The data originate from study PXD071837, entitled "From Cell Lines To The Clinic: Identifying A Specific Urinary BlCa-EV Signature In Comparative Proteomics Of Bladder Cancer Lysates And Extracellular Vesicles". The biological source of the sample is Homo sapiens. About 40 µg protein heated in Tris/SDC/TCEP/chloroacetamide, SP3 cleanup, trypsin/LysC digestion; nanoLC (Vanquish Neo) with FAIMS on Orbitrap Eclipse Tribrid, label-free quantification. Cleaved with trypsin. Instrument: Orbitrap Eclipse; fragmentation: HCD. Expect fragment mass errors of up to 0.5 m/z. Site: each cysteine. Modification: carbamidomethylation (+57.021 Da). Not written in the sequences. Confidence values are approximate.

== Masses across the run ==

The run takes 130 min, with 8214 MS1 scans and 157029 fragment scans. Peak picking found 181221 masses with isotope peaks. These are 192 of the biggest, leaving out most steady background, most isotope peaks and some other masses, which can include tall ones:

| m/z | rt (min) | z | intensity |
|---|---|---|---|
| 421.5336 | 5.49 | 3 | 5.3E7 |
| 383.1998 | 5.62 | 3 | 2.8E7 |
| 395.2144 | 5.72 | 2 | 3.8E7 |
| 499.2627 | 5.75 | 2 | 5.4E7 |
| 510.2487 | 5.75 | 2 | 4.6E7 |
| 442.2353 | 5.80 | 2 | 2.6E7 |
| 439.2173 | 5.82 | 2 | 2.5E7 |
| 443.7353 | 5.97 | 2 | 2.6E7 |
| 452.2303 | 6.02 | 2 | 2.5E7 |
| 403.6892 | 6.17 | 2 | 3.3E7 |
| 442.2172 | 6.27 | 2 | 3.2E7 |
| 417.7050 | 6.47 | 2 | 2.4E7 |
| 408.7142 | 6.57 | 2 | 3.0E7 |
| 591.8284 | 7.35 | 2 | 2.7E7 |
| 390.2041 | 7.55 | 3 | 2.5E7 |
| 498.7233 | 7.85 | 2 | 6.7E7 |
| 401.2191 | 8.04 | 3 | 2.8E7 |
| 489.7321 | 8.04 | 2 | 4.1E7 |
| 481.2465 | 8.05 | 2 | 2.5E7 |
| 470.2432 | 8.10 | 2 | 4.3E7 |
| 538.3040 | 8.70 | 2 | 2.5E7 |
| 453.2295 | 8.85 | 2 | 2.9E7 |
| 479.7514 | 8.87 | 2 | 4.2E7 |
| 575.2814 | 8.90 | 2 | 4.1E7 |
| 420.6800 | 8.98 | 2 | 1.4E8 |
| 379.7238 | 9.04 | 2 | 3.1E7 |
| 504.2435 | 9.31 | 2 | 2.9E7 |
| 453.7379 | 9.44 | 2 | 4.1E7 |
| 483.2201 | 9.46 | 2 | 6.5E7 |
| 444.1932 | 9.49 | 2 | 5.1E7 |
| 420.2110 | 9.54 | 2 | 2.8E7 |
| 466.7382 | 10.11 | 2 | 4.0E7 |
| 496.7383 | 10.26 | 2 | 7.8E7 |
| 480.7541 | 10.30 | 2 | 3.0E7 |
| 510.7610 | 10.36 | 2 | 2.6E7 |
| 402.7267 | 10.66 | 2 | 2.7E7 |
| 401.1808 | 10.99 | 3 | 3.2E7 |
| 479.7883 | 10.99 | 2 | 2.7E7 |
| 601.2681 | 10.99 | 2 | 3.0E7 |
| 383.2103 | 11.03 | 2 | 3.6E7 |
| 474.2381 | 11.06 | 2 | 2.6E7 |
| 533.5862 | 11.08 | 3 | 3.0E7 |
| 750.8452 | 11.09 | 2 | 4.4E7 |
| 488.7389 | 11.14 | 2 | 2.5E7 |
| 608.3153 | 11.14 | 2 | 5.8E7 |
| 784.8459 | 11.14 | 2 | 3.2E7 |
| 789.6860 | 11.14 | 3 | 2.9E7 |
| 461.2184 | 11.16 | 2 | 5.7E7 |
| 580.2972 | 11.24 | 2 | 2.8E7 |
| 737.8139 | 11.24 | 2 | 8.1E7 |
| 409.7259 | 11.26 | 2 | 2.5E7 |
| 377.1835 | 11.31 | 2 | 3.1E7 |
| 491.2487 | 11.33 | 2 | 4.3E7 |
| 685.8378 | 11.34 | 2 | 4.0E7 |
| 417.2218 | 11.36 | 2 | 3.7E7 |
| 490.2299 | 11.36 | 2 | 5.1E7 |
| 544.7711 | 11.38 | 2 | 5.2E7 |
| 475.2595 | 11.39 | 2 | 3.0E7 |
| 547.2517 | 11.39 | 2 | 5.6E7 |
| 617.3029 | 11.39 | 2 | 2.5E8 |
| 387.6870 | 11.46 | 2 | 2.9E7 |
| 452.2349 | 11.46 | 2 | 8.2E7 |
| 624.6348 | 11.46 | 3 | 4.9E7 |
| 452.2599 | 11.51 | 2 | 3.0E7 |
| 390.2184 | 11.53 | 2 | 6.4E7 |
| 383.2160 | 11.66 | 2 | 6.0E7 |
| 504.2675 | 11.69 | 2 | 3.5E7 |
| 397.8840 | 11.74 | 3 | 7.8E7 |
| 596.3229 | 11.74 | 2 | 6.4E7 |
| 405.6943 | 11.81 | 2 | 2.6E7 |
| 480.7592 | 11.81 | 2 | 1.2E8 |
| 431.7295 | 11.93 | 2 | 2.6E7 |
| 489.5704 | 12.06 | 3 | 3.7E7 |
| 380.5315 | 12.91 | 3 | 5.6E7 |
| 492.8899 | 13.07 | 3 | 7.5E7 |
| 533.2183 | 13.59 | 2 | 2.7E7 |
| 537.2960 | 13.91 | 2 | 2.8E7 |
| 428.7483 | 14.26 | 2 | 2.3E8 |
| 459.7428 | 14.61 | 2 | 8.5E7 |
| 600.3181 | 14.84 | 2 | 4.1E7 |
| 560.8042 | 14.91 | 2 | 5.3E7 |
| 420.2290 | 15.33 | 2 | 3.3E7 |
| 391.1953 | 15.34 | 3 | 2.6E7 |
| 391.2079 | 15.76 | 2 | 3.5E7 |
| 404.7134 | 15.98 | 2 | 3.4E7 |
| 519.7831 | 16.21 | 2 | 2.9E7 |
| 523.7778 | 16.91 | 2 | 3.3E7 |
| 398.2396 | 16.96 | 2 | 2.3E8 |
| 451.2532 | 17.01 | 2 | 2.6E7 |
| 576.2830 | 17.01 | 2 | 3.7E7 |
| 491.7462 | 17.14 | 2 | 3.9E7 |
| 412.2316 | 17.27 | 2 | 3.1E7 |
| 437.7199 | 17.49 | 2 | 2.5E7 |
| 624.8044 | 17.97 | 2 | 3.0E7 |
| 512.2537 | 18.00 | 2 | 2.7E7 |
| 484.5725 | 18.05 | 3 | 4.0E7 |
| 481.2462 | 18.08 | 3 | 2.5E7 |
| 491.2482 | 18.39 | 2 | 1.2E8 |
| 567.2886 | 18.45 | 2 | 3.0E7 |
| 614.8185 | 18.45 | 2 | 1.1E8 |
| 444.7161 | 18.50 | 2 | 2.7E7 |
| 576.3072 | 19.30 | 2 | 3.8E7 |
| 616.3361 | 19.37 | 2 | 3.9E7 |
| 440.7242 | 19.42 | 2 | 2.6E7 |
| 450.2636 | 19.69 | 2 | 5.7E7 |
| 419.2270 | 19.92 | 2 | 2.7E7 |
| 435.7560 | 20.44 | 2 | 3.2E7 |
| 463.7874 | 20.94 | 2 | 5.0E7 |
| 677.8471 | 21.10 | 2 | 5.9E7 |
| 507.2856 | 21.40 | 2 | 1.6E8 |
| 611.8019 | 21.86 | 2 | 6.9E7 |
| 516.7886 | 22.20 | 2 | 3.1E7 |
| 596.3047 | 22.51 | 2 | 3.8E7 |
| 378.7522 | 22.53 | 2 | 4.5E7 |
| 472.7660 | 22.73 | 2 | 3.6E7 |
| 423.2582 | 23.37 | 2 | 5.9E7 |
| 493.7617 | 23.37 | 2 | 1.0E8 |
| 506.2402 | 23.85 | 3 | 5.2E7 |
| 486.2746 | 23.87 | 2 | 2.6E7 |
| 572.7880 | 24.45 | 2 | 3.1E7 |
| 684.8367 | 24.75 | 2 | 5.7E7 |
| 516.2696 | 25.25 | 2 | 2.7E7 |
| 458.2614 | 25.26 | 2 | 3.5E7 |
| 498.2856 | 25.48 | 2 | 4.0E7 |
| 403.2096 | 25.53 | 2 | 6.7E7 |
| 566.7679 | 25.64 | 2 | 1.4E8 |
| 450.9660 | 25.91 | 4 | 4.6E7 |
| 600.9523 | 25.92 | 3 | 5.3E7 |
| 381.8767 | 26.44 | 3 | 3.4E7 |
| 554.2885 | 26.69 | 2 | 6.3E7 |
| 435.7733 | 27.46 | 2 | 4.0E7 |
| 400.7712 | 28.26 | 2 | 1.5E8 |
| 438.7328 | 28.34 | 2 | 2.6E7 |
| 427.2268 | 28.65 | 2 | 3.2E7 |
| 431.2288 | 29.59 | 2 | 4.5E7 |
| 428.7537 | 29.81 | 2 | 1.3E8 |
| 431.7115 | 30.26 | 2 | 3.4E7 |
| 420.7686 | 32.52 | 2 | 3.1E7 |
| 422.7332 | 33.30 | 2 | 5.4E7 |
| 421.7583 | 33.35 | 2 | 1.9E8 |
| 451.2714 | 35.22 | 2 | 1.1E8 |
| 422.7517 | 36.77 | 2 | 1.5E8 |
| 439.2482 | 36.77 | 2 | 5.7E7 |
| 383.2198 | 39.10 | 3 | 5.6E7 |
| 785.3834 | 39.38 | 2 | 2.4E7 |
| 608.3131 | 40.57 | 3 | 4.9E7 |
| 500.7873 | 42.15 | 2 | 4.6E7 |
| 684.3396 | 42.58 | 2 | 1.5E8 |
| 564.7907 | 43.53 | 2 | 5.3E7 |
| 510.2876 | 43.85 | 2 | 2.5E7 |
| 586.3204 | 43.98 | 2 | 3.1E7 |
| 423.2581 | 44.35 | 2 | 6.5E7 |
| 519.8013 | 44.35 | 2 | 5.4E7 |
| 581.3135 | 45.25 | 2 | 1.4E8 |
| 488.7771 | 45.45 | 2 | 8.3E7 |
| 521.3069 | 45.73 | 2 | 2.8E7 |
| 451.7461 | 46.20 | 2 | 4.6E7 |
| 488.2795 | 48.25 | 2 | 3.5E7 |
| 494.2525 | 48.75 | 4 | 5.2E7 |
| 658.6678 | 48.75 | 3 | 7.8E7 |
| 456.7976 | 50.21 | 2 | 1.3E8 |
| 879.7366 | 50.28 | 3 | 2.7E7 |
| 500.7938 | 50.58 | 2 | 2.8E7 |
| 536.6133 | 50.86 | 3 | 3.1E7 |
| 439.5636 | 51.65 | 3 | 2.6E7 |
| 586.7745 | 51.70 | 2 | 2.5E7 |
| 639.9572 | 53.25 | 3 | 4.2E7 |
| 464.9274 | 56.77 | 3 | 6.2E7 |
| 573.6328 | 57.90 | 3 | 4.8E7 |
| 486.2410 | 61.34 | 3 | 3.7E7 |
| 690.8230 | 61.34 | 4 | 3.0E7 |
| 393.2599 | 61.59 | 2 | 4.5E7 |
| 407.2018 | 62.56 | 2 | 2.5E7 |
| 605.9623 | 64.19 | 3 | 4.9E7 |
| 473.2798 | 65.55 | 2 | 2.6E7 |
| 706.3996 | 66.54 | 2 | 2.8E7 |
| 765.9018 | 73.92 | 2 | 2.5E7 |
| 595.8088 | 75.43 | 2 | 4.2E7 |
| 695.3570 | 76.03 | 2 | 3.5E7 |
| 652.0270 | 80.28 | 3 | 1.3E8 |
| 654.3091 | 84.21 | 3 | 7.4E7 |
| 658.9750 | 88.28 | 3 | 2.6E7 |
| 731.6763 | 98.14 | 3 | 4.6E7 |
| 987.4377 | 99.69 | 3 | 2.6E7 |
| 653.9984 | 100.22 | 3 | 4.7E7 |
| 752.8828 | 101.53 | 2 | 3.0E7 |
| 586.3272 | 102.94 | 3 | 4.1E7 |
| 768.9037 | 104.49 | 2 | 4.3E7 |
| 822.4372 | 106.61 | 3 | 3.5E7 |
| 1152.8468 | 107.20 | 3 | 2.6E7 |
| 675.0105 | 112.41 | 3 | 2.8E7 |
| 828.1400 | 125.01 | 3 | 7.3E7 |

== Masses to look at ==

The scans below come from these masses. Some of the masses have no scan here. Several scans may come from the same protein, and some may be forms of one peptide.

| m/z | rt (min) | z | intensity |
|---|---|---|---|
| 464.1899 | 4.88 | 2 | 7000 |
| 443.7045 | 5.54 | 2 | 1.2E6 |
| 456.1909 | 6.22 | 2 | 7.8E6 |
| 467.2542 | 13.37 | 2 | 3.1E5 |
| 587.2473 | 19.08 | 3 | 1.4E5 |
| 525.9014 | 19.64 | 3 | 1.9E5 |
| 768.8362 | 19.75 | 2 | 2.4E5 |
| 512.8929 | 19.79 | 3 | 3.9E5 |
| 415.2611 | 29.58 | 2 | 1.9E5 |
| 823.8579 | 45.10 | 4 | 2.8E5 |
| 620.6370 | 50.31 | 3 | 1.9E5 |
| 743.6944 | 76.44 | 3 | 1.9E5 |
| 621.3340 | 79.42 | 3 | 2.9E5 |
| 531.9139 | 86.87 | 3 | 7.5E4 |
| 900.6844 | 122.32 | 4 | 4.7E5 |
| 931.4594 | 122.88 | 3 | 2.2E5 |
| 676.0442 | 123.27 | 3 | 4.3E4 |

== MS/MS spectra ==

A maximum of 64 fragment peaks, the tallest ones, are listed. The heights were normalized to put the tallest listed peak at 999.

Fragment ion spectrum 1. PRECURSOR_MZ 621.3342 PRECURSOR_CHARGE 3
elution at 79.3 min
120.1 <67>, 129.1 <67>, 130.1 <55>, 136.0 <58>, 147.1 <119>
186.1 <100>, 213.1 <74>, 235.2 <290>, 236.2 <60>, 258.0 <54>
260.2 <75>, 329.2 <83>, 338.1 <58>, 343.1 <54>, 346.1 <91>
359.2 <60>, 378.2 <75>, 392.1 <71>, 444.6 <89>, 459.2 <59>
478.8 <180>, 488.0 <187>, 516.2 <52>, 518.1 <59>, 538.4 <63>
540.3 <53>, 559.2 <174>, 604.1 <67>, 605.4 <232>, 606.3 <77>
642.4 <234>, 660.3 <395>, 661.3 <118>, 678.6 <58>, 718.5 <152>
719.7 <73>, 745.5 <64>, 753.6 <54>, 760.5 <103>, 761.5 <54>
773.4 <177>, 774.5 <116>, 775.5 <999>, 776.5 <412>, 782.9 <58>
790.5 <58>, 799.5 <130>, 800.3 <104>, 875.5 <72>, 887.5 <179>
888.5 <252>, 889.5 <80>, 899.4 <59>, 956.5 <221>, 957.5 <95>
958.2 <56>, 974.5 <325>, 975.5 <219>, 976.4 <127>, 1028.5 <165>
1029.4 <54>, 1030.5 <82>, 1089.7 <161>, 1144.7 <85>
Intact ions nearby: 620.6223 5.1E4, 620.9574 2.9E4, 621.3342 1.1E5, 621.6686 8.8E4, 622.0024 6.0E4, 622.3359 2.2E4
Match: RTTEATLNSLGISEELK, near certain
Protein: Tyrosine-protein kinase receptor UFO (AXL, P30530)
Fragment matches:
775.5: y7
776.5: y7 isotope
660.3: b6
974.5: b9
888.5: y8
642.4: b6-H2O
605.4: y5
956.5: b9-H2O
488.0: b9^2
478.8: b9-H2O^2
887.5: b8
773.4: b7
559.2: b5
1089.7: y10
718.5: y6
147.1: y1
661.3: b6 isotope
957.5: b9-H2O isotope
444.6: b8^2 or y8^2
1144.7: b11
889.5: y8 isotope
606.3: y5 isotope
260.2: y2
719.7: y6 isotope
745.5: a7
359.2: b3

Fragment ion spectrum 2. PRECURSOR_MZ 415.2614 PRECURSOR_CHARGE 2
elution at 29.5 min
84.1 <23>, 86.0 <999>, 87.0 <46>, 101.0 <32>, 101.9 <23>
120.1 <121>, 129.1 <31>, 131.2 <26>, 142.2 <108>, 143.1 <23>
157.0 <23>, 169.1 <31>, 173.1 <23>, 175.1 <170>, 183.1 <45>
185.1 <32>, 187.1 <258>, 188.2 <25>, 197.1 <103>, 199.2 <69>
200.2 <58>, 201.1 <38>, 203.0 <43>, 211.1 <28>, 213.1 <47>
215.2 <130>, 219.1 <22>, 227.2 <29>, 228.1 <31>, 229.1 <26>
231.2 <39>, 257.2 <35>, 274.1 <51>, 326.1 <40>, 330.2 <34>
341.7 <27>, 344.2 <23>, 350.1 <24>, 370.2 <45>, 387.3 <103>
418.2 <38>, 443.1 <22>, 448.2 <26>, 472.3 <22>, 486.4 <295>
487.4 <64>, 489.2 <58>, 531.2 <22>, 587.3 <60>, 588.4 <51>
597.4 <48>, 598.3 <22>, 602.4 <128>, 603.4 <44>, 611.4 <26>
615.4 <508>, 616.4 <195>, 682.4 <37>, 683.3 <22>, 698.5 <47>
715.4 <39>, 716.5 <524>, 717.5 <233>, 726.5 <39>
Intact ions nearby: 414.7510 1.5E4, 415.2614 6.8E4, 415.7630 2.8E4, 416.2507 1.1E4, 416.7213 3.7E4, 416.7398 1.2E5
Match: ITEVLVR, near certain
Protein: GTP-binding protein 2 (GTPBP2, Q9BX10)
Fragment matches:
716.5: y6
615.4: y5
486.4: y4
187.1: a2
717.5: y6 isotope
616.4: y5 isotope
175.1: y1
215.2: b2
197.1: b2-H2O
387.3: y3
487.4: y4 isotope
274.1: y2
597.4: y5-H2O
698.5: y6-H2O
370.2: y3-NH3
326.1: b3-H2O
257.2: y2-NH3
344.2: b3

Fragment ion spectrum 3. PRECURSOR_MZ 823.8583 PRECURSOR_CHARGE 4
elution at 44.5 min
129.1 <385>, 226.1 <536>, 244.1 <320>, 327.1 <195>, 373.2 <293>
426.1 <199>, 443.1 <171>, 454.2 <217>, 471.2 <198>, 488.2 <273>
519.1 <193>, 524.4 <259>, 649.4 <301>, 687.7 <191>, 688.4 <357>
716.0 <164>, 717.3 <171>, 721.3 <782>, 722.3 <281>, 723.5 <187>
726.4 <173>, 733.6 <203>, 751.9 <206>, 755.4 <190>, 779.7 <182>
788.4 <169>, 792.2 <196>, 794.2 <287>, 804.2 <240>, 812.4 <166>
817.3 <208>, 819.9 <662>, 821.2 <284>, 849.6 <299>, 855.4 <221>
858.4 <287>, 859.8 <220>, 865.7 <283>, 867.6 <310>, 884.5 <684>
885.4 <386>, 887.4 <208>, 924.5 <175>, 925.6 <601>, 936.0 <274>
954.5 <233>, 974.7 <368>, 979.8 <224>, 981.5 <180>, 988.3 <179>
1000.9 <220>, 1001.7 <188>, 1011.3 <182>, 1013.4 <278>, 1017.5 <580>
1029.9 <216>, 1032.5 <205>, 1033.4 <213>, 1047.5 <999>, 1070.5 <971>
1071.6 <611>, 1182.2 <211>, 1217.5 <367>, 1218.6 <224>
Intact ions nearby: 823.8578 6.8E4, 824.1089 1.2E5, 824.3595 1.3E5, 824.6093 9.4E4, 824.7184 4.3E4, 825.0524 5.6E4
Match: DKEDTQVDSEARPMKDETFGEYSDNEEK, near certain
Protein: a variant or close relative of Neural cell adhesion molecule L1 (L1CAM, P32004)
Fragment matches:
1070.5: y9
721.3: y6
884.5: y7
1071.6: y9 isotope
925.6: b24^3
1017.5: y26^3
885.4: y7 isotope
129.1: y1-H2O
1217.5: y10
244.1: b2
373.2: b3
858.4: b22^3
722.3: y6 isotope
1013.4: y8
936.0: y24^3
488.2: b4
887.4: b23^3
471.2: b4-NH3
687.7: b12^2
717.3: b6
788.4: a7 or y20^3

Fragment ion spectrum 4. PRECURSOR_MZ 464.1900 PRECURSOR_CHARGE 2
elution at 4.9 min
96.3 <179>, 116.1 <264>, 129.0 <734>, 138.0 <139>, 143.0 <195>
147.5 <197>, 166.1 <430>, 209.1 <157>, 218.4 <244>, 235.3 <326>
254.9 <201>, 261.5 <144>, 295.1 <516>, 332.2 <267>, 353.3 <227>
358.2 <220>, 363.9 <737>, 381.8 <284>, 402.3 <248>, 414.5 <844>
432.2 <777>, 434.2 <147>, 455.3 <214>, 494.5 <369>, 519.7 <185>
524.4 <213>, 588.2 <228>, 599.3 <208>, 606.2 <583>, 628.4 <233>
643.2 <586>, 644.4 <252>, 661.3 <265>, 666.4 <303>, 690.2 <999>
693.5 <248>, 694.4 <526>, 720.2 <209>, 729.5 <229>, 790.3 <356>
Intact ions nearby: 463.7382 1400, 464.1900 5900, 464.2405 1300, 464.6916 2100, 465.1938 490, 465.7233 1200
Match: M[Oxidation]SSSDEGAK, near certain
Protein: Sialidase-1 (NEU1, Q99519)
Fragment matches:
606.2: y6
235.3: b2
693.5: y7
218.4: y2
455.3: prec-H2O^2
524.4: b5
147.5: y1

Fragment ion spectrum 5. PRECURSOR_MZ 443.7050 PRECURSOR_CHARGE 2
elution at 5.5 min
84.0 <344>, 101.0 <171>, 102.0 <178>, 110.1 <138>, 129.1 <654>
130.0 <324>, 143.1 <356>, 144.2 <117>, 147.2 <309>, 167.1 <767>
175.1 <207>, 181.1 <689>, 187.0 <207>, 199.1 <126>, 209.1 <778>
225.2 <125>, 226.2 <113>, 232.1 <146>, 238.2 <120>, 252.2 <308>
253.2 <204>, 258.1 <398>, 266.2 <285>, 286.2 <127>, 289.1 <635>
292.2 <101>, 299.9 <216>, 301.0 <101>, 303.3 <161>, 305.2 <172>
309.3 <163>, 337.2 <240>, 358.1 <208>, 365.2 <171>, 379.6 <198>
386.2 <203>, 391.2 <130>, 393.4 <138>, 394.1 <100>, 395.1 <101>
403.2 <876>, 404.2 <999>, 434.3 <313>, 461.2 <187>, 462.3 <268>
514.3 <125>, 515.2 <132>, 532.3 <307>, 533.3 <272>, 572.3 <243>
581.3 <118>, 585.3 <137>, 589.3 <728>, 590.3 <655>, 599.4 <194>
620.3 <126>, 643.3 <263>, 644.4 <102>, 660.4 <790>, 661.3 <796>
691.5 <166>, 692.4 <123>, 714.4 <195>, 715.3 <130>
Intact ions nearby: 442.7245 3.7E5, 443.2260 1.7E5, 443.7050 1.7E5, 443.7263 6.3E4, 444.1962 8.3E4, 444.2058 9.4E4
Match: EPAGENGGR, near certain
Protein: NADPH--cytochrome P450 reductase (POR, P16435)
Fragment matches:
403.2: y4
660.4: y7
209.1: b2-H2O
589.3: y6
289.1: y3
532.3: y5
643.3: y7-NH3
337.2: b4-H2O
175.1: y1
386.2: y4-NH3
102.0: a1
232.1: y2
515.2: y5-NH3
199.1: a2
644.4: y7-NH3 isotope

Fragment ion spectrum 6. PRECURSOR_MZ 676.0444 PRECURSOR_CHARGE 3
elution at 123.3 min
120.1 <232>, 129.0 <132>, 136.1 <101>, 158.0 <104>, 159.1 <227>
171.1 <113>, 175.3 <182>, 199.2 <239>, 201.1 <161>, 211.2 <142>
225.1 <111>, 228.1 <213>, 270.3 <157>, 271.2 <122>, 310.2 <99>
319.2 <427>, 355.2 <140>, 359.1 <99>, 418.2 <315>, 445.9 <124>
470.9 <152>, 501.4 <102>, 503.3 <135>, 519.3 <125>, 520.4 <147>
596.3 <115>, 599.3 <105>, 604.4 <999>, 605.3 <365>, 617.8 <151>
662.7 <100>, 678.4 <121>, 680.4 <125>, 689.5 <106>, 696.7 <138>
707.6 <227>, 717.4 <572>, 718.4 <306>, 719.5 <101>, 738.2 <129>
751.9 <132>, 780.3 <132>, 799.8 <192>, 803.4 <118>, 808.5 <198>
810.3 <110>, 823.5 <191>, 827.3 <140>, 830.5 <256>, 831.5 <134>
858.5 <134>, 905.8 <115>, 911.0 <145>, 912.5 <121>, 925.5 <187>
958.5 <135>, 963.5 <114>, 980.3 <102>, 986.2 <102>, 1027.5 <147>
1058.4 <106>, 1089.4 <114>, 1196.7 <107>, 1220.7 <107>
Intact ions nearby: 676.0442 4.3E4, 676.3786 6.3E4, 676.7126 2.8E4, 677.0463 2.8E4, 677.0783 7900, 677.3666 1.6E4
Match: GLVQPLVTMEQLLWVSGR, near certain
Protein: Sialidase-1 (NEU1, Q99519)
Fragment matches:
604.4: y5
717.4: y6
319.2: y3
605.3: y5 isotope
418.2: y4
718.4: y6 isotope
830.5: y7
159.1: W immonium
707.6: b7
808.5: b8
175.3: y1
270.3: b3
958.5: y8
831.5: y7 isotope
171.1: b2
1196.7: b11
689.5: b7-H2O

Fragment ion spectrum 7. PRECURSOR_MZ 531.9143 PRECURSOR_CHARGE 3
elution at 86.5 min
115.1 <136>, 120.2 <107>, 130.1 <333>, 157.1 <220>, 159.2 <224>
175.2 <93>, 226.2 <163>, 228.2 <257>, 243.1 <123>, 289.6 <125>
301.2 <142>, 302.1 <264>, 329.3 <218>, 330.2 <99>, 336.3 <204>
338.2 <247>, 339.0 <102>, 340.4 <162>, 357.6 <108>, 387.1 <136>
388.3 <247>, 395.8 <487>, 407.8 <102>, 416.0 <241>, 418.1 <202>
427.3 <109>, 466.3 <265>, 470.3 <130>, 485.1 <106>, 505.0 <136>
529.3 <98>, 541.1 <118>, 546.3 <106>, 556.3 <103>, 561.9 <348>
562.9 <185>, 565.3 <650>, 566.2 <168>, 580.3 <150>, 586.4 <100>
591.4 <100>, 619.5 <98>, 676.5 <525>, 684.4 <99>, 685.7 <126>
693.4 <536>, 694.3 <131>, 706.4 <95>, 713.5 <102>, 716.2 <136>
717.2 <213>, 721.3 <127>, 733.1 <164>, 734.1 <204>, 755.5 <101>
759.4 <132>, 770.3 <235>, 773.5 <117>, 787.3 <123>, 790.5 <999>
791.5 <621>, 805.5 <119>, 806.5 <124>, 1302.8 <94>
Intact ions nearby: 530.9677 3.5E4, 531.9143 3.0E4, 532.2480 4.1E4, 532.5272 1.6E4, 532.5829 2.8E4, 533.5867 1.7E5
Match: WMDWNAPQVQYR, near certain
Protein: Neural cell adhesion molecule L1 (L1CAM, P32004)
Fragment matches:
790.5: y6
565.3: y4
791.5: y6 isotope
693.4: y5
395.8: y6^2
466.3: y3
338.2: y2
159.2: W immonium
566.2: y4 isotope
694.3: y5 isotope
773.5: y6-NH3
175.2: y1

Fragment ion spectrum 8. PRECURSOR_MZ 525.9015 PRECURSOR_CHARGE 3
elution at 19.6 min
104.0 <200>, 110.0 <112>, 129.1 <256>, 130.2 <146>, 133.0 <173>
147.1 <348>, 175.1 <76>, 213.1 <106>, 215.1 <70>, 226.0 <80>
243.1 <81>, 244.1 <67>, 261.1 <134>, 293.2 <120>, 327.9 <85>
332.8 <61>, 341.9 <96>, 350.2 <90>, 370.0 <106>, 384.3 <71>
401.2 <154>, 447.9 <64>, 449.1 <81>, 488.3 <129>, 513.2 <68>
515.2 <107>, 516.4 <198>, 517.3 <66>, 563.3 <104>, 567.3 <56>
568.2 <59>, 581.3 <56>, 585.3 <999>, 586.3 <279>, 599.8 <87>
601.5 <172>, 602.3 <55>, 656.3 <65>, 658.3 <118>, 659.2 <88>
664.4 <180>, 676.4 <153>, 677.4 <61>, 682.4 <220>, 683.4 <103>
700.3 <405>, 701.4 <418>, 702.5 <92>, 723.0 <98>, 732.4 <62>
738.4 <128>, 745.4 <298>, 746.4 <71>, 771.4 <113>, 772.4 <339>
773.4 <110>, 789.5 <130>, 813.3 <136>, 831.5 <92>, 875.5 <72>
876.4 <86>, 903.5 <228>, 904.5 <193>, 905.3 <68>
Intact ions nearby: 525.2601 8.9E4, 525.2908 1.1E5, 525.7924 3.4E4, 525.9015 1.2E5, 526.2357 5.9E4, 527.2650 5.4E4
Match: HSSLSSTMCPSPER, near certain
Protein: Mitochondrial tRNA methylthiotransferase CDK5RAP1 (CDK5RAP1, Q96SZ6)
Fragment matches:
585.3: y5
701.4: b13^2
700.3: b7
745.4: y6
586.3: y5 isotope
682.4: b7-H2O
104.0: M immonium
401.2: y3
676.4: y12^2
813.3: b8-H2O
488.3: y4
293.2: y5^2
110.0: H immonium
213.1: b4^2
683.4: b7-H2O isotope
831.5: b8
876.4: y7
175.1: y1
384.3: y3-NH3
746.4: y6 isotope
581.3: b6-H2O

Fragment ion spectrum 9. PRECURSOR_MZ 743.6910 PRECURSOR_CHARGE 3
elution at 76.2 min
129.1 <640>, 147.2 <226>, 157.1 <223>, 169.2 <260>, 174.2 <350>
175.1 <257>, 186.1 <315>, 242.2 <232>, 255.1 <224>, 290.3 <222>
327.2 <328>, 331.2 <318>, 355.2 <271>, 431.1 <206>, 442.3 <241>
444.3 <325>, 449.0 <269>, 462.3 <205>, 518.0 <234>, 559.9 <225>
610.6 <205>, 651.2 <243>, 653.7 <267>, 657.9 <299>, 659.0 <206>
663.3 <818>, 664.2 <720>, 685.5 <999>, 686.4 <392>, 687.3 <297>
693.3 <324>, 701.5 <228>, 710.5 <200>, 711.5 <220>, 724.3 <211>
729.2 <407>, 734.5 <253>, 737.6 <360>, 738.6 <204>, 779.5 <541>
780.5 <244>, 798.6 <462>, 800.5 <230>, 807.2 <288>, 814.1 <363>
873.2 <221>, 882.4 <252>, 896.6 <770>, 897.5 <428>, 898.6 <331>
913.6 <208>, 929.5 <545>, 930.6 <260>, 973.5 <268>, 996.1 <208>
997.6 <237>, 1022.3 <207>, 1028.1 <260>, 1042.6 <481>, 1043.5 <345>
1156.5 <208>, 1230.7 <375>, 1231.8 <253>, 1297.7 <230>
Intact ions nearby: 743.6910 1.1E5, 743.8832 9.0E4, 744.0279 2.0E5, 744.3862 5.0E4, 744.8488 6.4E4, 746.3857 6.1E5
Match: GQSVNMTDVN[Deamidated]GQTPLMLSAHK, likely; else GQSVNMTDVNGQ[Deamidated]TPLMLSAHK, long shot
The fragments leave the site open.
Protein: Palmitoyltransferase ZDHHC13 (ZDHHC13, Q8IUH4)
Fragment matches (first sequence):
896.6: y8
129.1: y1-H2O
929.5: y17^2
897.5: y8 isotope
186.1: b2
807.2: y15^2
355.2: y3
449.0: y8^2
973.5: b19^2
169.2: b2-NH3
442.3: y4
997.6: y9
1297.7: y12
147.2: y1
255.1: b3-H2O

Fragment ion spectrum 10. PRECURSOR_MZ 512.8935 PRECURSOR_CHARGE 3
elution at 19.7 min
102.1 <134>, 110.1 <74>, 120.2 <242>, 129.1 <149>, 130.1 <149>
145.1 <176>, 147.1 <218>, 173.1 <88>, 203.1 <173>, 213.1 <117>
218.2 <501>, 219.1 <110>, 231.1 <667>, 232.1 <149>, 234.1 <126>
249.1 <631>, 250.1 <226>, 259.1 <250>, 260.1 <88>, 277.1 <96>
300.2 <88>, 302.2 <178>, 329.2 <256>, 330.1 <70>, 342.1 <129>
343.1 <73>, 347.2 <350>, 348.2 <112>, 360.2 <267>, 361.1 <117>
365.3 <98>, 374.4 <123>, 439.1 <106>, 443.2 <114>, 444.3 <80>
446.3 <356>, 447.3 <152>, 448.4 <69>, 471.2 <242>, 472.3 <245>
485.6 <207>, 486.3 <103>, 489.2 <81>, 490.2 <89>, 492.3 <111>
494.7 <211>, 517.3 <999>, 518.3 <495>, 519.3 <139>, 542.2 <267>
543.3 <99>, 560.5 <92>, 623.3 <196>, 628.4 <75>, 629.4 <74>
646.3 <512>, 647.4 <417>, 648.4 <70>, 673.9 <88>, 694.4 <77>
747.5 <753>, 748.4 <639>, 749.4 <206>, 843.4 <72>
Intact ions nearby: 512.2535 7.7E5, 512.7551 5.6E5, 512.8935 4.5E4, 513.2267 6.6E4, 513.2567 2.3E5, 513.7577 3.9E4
Match: TAEHFQEAMEESK, very likely
Protein: 45 kDa calcium-binding protein (SDF4, Q9BRK5)
Fragment matches:
120.2: F immonium
147.1: y1
623.3: y5
302.2: b3
145.1: a2
129.1: y1-H2O
234.1: y2
492.3: y4
439.1: b4
173.1: b2
694.4: y6
110.1: H immonium
843.4: b7

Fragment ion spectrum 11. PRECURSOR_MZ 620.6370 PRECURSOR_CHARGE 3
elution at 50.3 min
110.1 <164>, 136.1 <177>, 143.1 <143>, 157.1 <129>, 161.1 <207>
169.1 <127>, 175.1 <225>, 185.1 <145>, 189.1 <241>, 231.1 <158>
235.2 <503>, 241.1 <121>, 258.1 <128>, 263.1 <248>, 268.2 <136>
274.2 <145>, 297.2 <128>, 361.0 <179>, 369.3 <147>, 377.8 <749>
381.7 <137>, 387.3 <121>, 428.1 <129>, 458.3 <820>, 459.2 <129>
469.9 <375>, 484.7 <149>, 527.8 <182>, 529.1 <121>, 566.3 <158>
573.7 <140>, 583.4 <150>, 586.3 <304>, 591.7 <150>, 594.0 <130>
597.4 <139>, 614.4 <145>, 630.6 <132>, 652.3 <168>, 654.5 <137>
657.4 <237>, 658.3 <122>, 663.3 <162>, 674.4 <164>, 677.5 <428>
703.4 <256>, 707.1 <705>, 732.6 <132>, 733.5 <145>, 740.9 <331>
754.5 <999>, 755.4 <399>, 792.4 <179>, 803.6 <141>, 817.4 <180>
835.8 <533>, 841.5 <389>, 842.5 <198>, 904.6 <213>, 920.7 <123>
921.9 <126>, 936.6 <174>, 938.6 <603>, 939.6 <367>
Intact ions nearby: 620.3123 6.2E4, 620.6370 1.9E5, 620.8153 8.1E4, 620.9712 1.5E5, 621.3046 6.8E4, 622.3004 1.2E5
Match: YVLCPSTTPSPAQPADR, near certain
Protein: Tyrosine-protein kinase receptor UFO (AXL, P30530)
Fragment matches:
754.5: y7
458.3: y4
377.8: y7^2
938.6: y9
235.2: a2
755.4: y7 isotope
841.5: y8
469.9: y9^2
939.6: y9 isotope
586.3: y5
263.1: b2
657.4: y6
175.1: y1
842.5: y8 isotope
136.1: Y immonium
614.4: y12^2
157.1: y1-H2O
459.2: y4 isotope
658.3: y6 isotope

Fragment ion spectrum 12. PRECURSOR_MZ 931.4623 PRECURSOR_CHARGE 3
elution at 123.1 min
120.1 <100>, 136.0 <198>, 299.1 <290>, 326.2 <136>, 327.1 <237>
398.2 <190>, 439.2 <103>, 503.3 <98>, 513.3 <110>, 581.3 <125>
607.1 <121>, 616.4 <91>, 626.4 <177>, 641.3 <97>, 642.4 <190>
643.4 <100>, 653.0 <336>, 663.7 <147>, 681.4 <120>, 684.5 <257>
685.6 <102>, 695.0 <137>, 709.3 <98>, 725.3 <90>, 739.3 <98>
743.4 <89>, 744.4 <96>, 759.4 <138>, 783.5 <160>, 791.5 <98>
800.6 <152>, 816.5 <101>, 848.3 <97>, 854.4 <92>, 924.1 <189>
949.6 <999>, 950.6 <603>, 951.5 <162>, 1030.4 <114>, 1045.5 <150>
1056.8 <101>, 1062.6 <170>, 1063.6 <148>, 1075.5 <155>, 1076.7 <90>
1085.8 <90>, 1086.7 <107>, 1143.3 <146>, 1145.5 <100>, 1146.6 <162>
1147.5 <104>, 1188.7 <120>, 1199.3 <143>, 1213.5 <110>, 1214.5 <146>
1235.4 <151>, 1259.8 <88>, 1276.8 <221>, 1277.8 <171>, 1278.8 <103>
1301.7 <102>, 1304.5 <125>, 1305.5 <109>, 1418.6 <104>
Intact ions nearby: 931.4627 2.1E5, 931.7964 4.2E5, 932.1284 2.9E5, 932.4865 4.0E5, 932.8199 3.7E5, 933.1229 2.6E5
Match: HDFIETN[Deamidated]GDNCLVTLLPLLNMAYK, likely
Protein: Plasmanylethanolamine desaturase 1 (PEDS1, A5PLL7), if the peptide is right
Fragment matches:
949.6: y8
950.6: y8 isotope
653.0: b11^2
1276.8: y11
136.0: Y immonium
642.4: b5
626.4: y5
1277.8: y11 isotope
1062.6: y9
800.6: b14-H2O^2
1304.5: b11
1030.4: b9
513.3: b4
1305.5: b11 isotope
120.1: F immonium
643.4: b5 isotope
739.3: y6
709.3: b12^2
725.3: b6-H2O
743.4: b6

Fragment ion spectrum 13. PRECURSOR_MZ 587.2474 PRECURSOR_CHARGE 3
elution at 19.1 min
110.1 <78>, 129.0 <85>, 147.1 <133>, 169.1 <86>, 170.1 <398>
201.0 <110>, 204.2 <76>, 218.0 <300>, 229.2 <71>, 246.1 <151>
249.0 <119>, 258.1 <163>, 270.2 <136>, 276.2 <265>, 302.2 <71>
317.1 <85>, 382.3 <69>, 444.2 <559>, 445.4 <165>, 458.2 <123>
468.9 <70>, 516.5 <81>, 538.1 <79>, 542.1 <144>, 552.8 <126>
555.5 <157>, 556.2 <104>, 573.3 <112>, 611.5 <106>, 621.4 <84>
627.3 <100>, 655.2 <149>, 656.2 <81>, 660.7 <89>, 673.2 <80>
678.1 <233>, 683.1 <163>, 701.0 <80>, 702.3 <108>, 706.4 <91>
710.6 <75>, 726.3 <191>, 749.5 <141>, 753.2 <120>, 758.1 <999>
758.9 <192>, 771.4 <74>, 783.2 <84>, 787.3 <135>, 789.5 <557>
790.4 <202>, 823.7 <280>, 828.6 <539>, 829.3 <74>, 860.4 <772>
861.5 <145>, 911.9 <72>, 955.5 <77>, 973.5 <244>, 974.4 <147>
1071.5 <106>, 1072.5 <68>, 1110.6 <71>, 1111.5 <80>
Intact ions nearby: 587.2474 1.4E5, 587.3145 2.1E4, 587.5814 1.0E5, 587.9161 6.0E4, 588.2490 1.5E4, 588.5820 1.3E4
Match: NMCDEHIASEEPAEK, near certain
Protein: H(+)/Cl(-) exchange transporter 6 (CLCN6, P51797)
Fragment matches:
758.1: y13^2
860.4: y8
444.2: y4
789.5: y7
218.0: a2
823.7: y14^2
276.2: y2
973.5: y9
678.1: y12^2
790.4: y7 isotope
445.4: y4 isotope
258.1: y2-H2O
246.1: b2
974.4: y9 isotope
861.5: y8 isotope
787.3: b6
147.1: y1
573.3: y5
702.3: y6
110.1: H immonium
955.5: y9-H2O
771.4: y7-H2O
1110.6: y10
229.2: b2-NH3

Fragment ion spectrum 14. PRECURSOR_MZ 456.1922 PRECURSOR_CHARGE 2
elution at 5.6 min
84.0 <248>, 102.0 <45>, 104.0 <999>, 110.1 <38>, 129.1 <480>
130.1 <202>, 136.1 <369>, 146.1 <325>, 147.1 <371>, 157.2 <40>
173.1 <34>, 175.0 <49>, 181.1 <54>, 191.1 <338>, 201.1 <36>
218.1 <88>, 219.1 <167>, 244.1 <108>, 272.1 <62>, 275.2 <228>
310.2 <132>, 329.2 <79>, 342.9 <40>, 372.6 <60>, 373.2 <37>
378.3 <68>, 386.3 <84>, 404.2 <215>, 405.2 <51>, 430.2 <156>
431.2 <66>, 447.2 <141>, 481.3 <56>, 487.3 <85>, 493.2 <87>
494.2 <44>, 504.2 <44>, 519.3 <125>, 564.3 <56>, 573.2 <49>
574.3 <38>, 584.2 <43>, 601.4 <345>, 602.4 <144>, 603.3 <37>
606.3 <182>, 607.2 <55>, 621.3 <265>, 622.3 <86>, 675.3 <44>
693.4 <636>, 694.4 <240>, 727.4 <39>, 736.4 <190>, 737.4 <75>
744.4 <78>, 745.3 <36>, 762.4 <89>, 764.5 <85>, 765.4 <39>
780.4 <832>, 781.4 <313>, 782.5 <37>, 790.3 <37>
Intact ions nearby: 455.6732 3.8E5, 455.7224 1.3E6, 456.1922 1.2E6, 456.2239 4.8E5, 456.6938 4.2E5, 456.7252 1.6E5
Relative to scan 4, the neutral mass is about 16.00 Da lighter. Shared peaks include that scan's y1, y2, y6 and y7. Moved by the same mass: scan 4's b2 to 219.1.
Match: MSSSDEGAK, near certain
Protein: Sialidase-1 (NEU1, Q99519)
Fragment matches:
780.4: y8
693.4: y7
129.1: y1-H2O
147.1: y1
191.1: a2
781.4: y8 isotope
694.4: y7 isotope
275.2: y3
404.2: y4
606.3: y6
219.1: b2
447.2: prec-H2O^2
519.3: y5
762.4: y8-H2O
218.1: y2
386.3: y4-H2O
607.2: y6 isotope
405.2: y4 isotope
675.3: y7-H2O

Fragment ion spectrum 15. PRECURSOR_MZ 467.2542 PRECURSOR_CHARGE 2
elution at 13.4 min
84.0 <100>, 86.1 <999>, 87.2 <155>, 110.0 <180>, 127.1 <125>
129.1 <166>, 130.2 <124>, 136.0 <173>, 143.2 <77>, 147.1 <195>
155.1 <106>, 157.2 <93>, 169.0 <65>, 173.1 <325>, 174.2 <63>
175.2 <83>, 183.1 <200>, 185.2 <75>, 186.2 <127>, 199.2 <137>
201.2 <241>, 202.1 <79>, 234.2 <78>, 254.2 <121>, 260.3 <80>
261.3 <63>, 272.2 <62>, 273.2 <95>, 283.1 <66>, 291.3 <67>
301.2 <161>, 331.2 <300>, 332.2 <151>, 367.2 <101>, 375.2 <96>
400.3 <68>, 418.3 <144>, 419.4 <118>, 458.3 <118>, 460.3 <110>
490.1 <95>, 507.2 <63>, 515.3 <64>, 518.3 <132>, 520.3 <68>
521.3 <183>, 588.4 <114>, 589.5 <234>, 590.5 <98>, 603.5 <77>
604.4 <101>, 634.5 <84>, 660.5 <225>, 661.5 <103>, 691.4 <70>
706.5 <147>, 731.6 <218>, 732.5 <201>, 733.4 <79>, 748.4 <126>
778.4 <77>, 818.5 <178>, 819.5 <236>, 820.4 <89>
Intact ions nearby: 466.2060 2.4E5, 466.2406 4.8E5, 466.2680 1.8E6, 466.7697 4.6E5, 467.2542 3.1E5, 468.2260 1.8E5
Match: ISEKGQSGK, near certain
Protein: Forkhead box protein N2 (FOXN2, P32314)
Fragment matches:
173.1: a2
201.2: b2
183.1: b2-H2O
147.1: y1
129.1: y1-H2O
186.2: y2-H2O
604.4: y6
367.2: y7^2
273.2: y3-H2O
291.3: y3
515.3: b5

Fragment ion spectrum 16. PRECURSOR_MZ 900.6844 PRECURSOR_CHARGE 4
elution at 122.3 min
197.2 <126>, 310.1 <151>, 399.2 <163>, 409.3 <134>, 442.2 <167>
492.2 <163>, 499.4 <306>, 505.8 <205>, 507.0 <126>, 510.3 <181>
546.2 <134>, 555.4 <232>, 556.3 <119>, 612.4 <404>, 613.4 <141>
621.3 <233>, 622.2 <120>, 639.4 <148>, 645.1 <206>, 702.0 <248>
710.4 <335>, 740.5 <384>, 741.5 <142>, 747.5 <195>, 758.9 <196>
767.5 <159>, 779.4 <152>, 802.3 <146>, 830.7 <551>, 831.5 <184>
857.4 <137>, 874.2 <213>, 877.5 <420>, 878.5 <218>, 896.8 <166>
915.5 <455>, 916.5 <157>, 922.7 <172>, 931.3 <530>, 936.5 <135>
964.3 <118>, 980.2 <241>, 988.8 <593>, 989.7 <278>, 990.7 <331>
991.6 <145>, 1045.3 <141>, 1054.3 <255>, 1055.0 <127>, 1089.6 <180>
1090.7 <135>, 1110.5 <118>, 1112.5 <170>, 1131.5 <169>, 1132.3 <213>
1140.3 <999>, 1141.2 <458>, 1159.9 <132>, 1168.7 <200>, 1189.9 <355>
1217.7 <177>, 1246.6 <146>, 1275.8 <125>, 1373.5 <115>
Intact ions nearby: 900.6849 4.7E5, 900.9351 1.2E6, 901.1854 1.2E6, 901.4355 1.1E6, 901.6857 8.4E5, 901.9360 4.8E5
Match: no confident match

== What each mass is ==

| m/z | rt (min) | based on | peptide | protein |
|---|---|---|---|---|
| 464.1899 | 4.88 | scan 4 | M[Oxidation]SSSDEGAK | NEU1 |
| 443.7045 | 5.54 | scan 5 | EPAGENGGR | POR |
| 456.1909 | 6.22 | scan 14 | MSSSDEGAK | NEU1 |
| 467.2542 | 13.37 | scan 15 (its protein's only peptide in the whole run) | ISEKGQSGK | FOXN2 (rests on one peptide) |
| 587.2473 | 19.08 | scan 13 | NMCDEHIASEEPAEK | CLCN6 |
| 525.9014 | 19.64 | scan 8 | HSSLSSTMCPSPER | CDK5RAP1 |
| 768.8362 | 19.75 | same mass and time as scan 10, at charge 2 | TAEHFQEAMEESK | SDF4 |
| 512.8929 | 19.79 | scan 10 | TAEHFQEAMEESK | SDF4 |
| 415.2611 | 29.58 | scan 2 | ITEVLVR | GTPBP2 |
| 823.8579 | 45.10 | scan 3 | DKEDTQVDSEARPMKDETFGEYSDNEEK | a variant or close relative of L1CAM |
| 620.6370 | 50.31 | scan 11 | YVLCPSTTPSPAQPADR | AXL |
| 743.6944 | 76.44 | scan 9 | GQSVNMTDVN[Deamidated]GQTPLMLSAHK (site uncertain) | ZDHHC13 |
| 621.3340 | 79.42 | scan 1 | RTTEATLNSLGISEELK | AXL |
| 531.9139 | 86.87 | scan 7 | WMDWNAPQVQYR | L1CAM |
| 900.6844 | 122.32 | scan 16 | not assigned | - |
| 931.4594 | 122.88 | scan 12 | HDFIETN[Deamidated]GDNCLVTLLPLLNMAYK (uncertain) | PEDS1, if the peptide is right |
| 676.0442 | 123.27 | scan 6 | GLVQPLVTMEQLLWVSGR | NEU1 |

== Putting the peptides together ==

- Scans 1 and 11: 2 peptides of Tyrosine-protein kinase receptor UFO (AXL, P30530). These scans cover residues 507-523 and 866-882 of its 894 residues.
- Scans 3 and 7: 2 peptides of Neural cell adhesion molecule L1 (L1CAM, P32004) or of its close relatives.
- Scans 4, 6 and 14: 2 peptides of Sialidase-1 (NEU1, Q99519). These scans cover residues 52-69 and 99-107 of its 415 residues.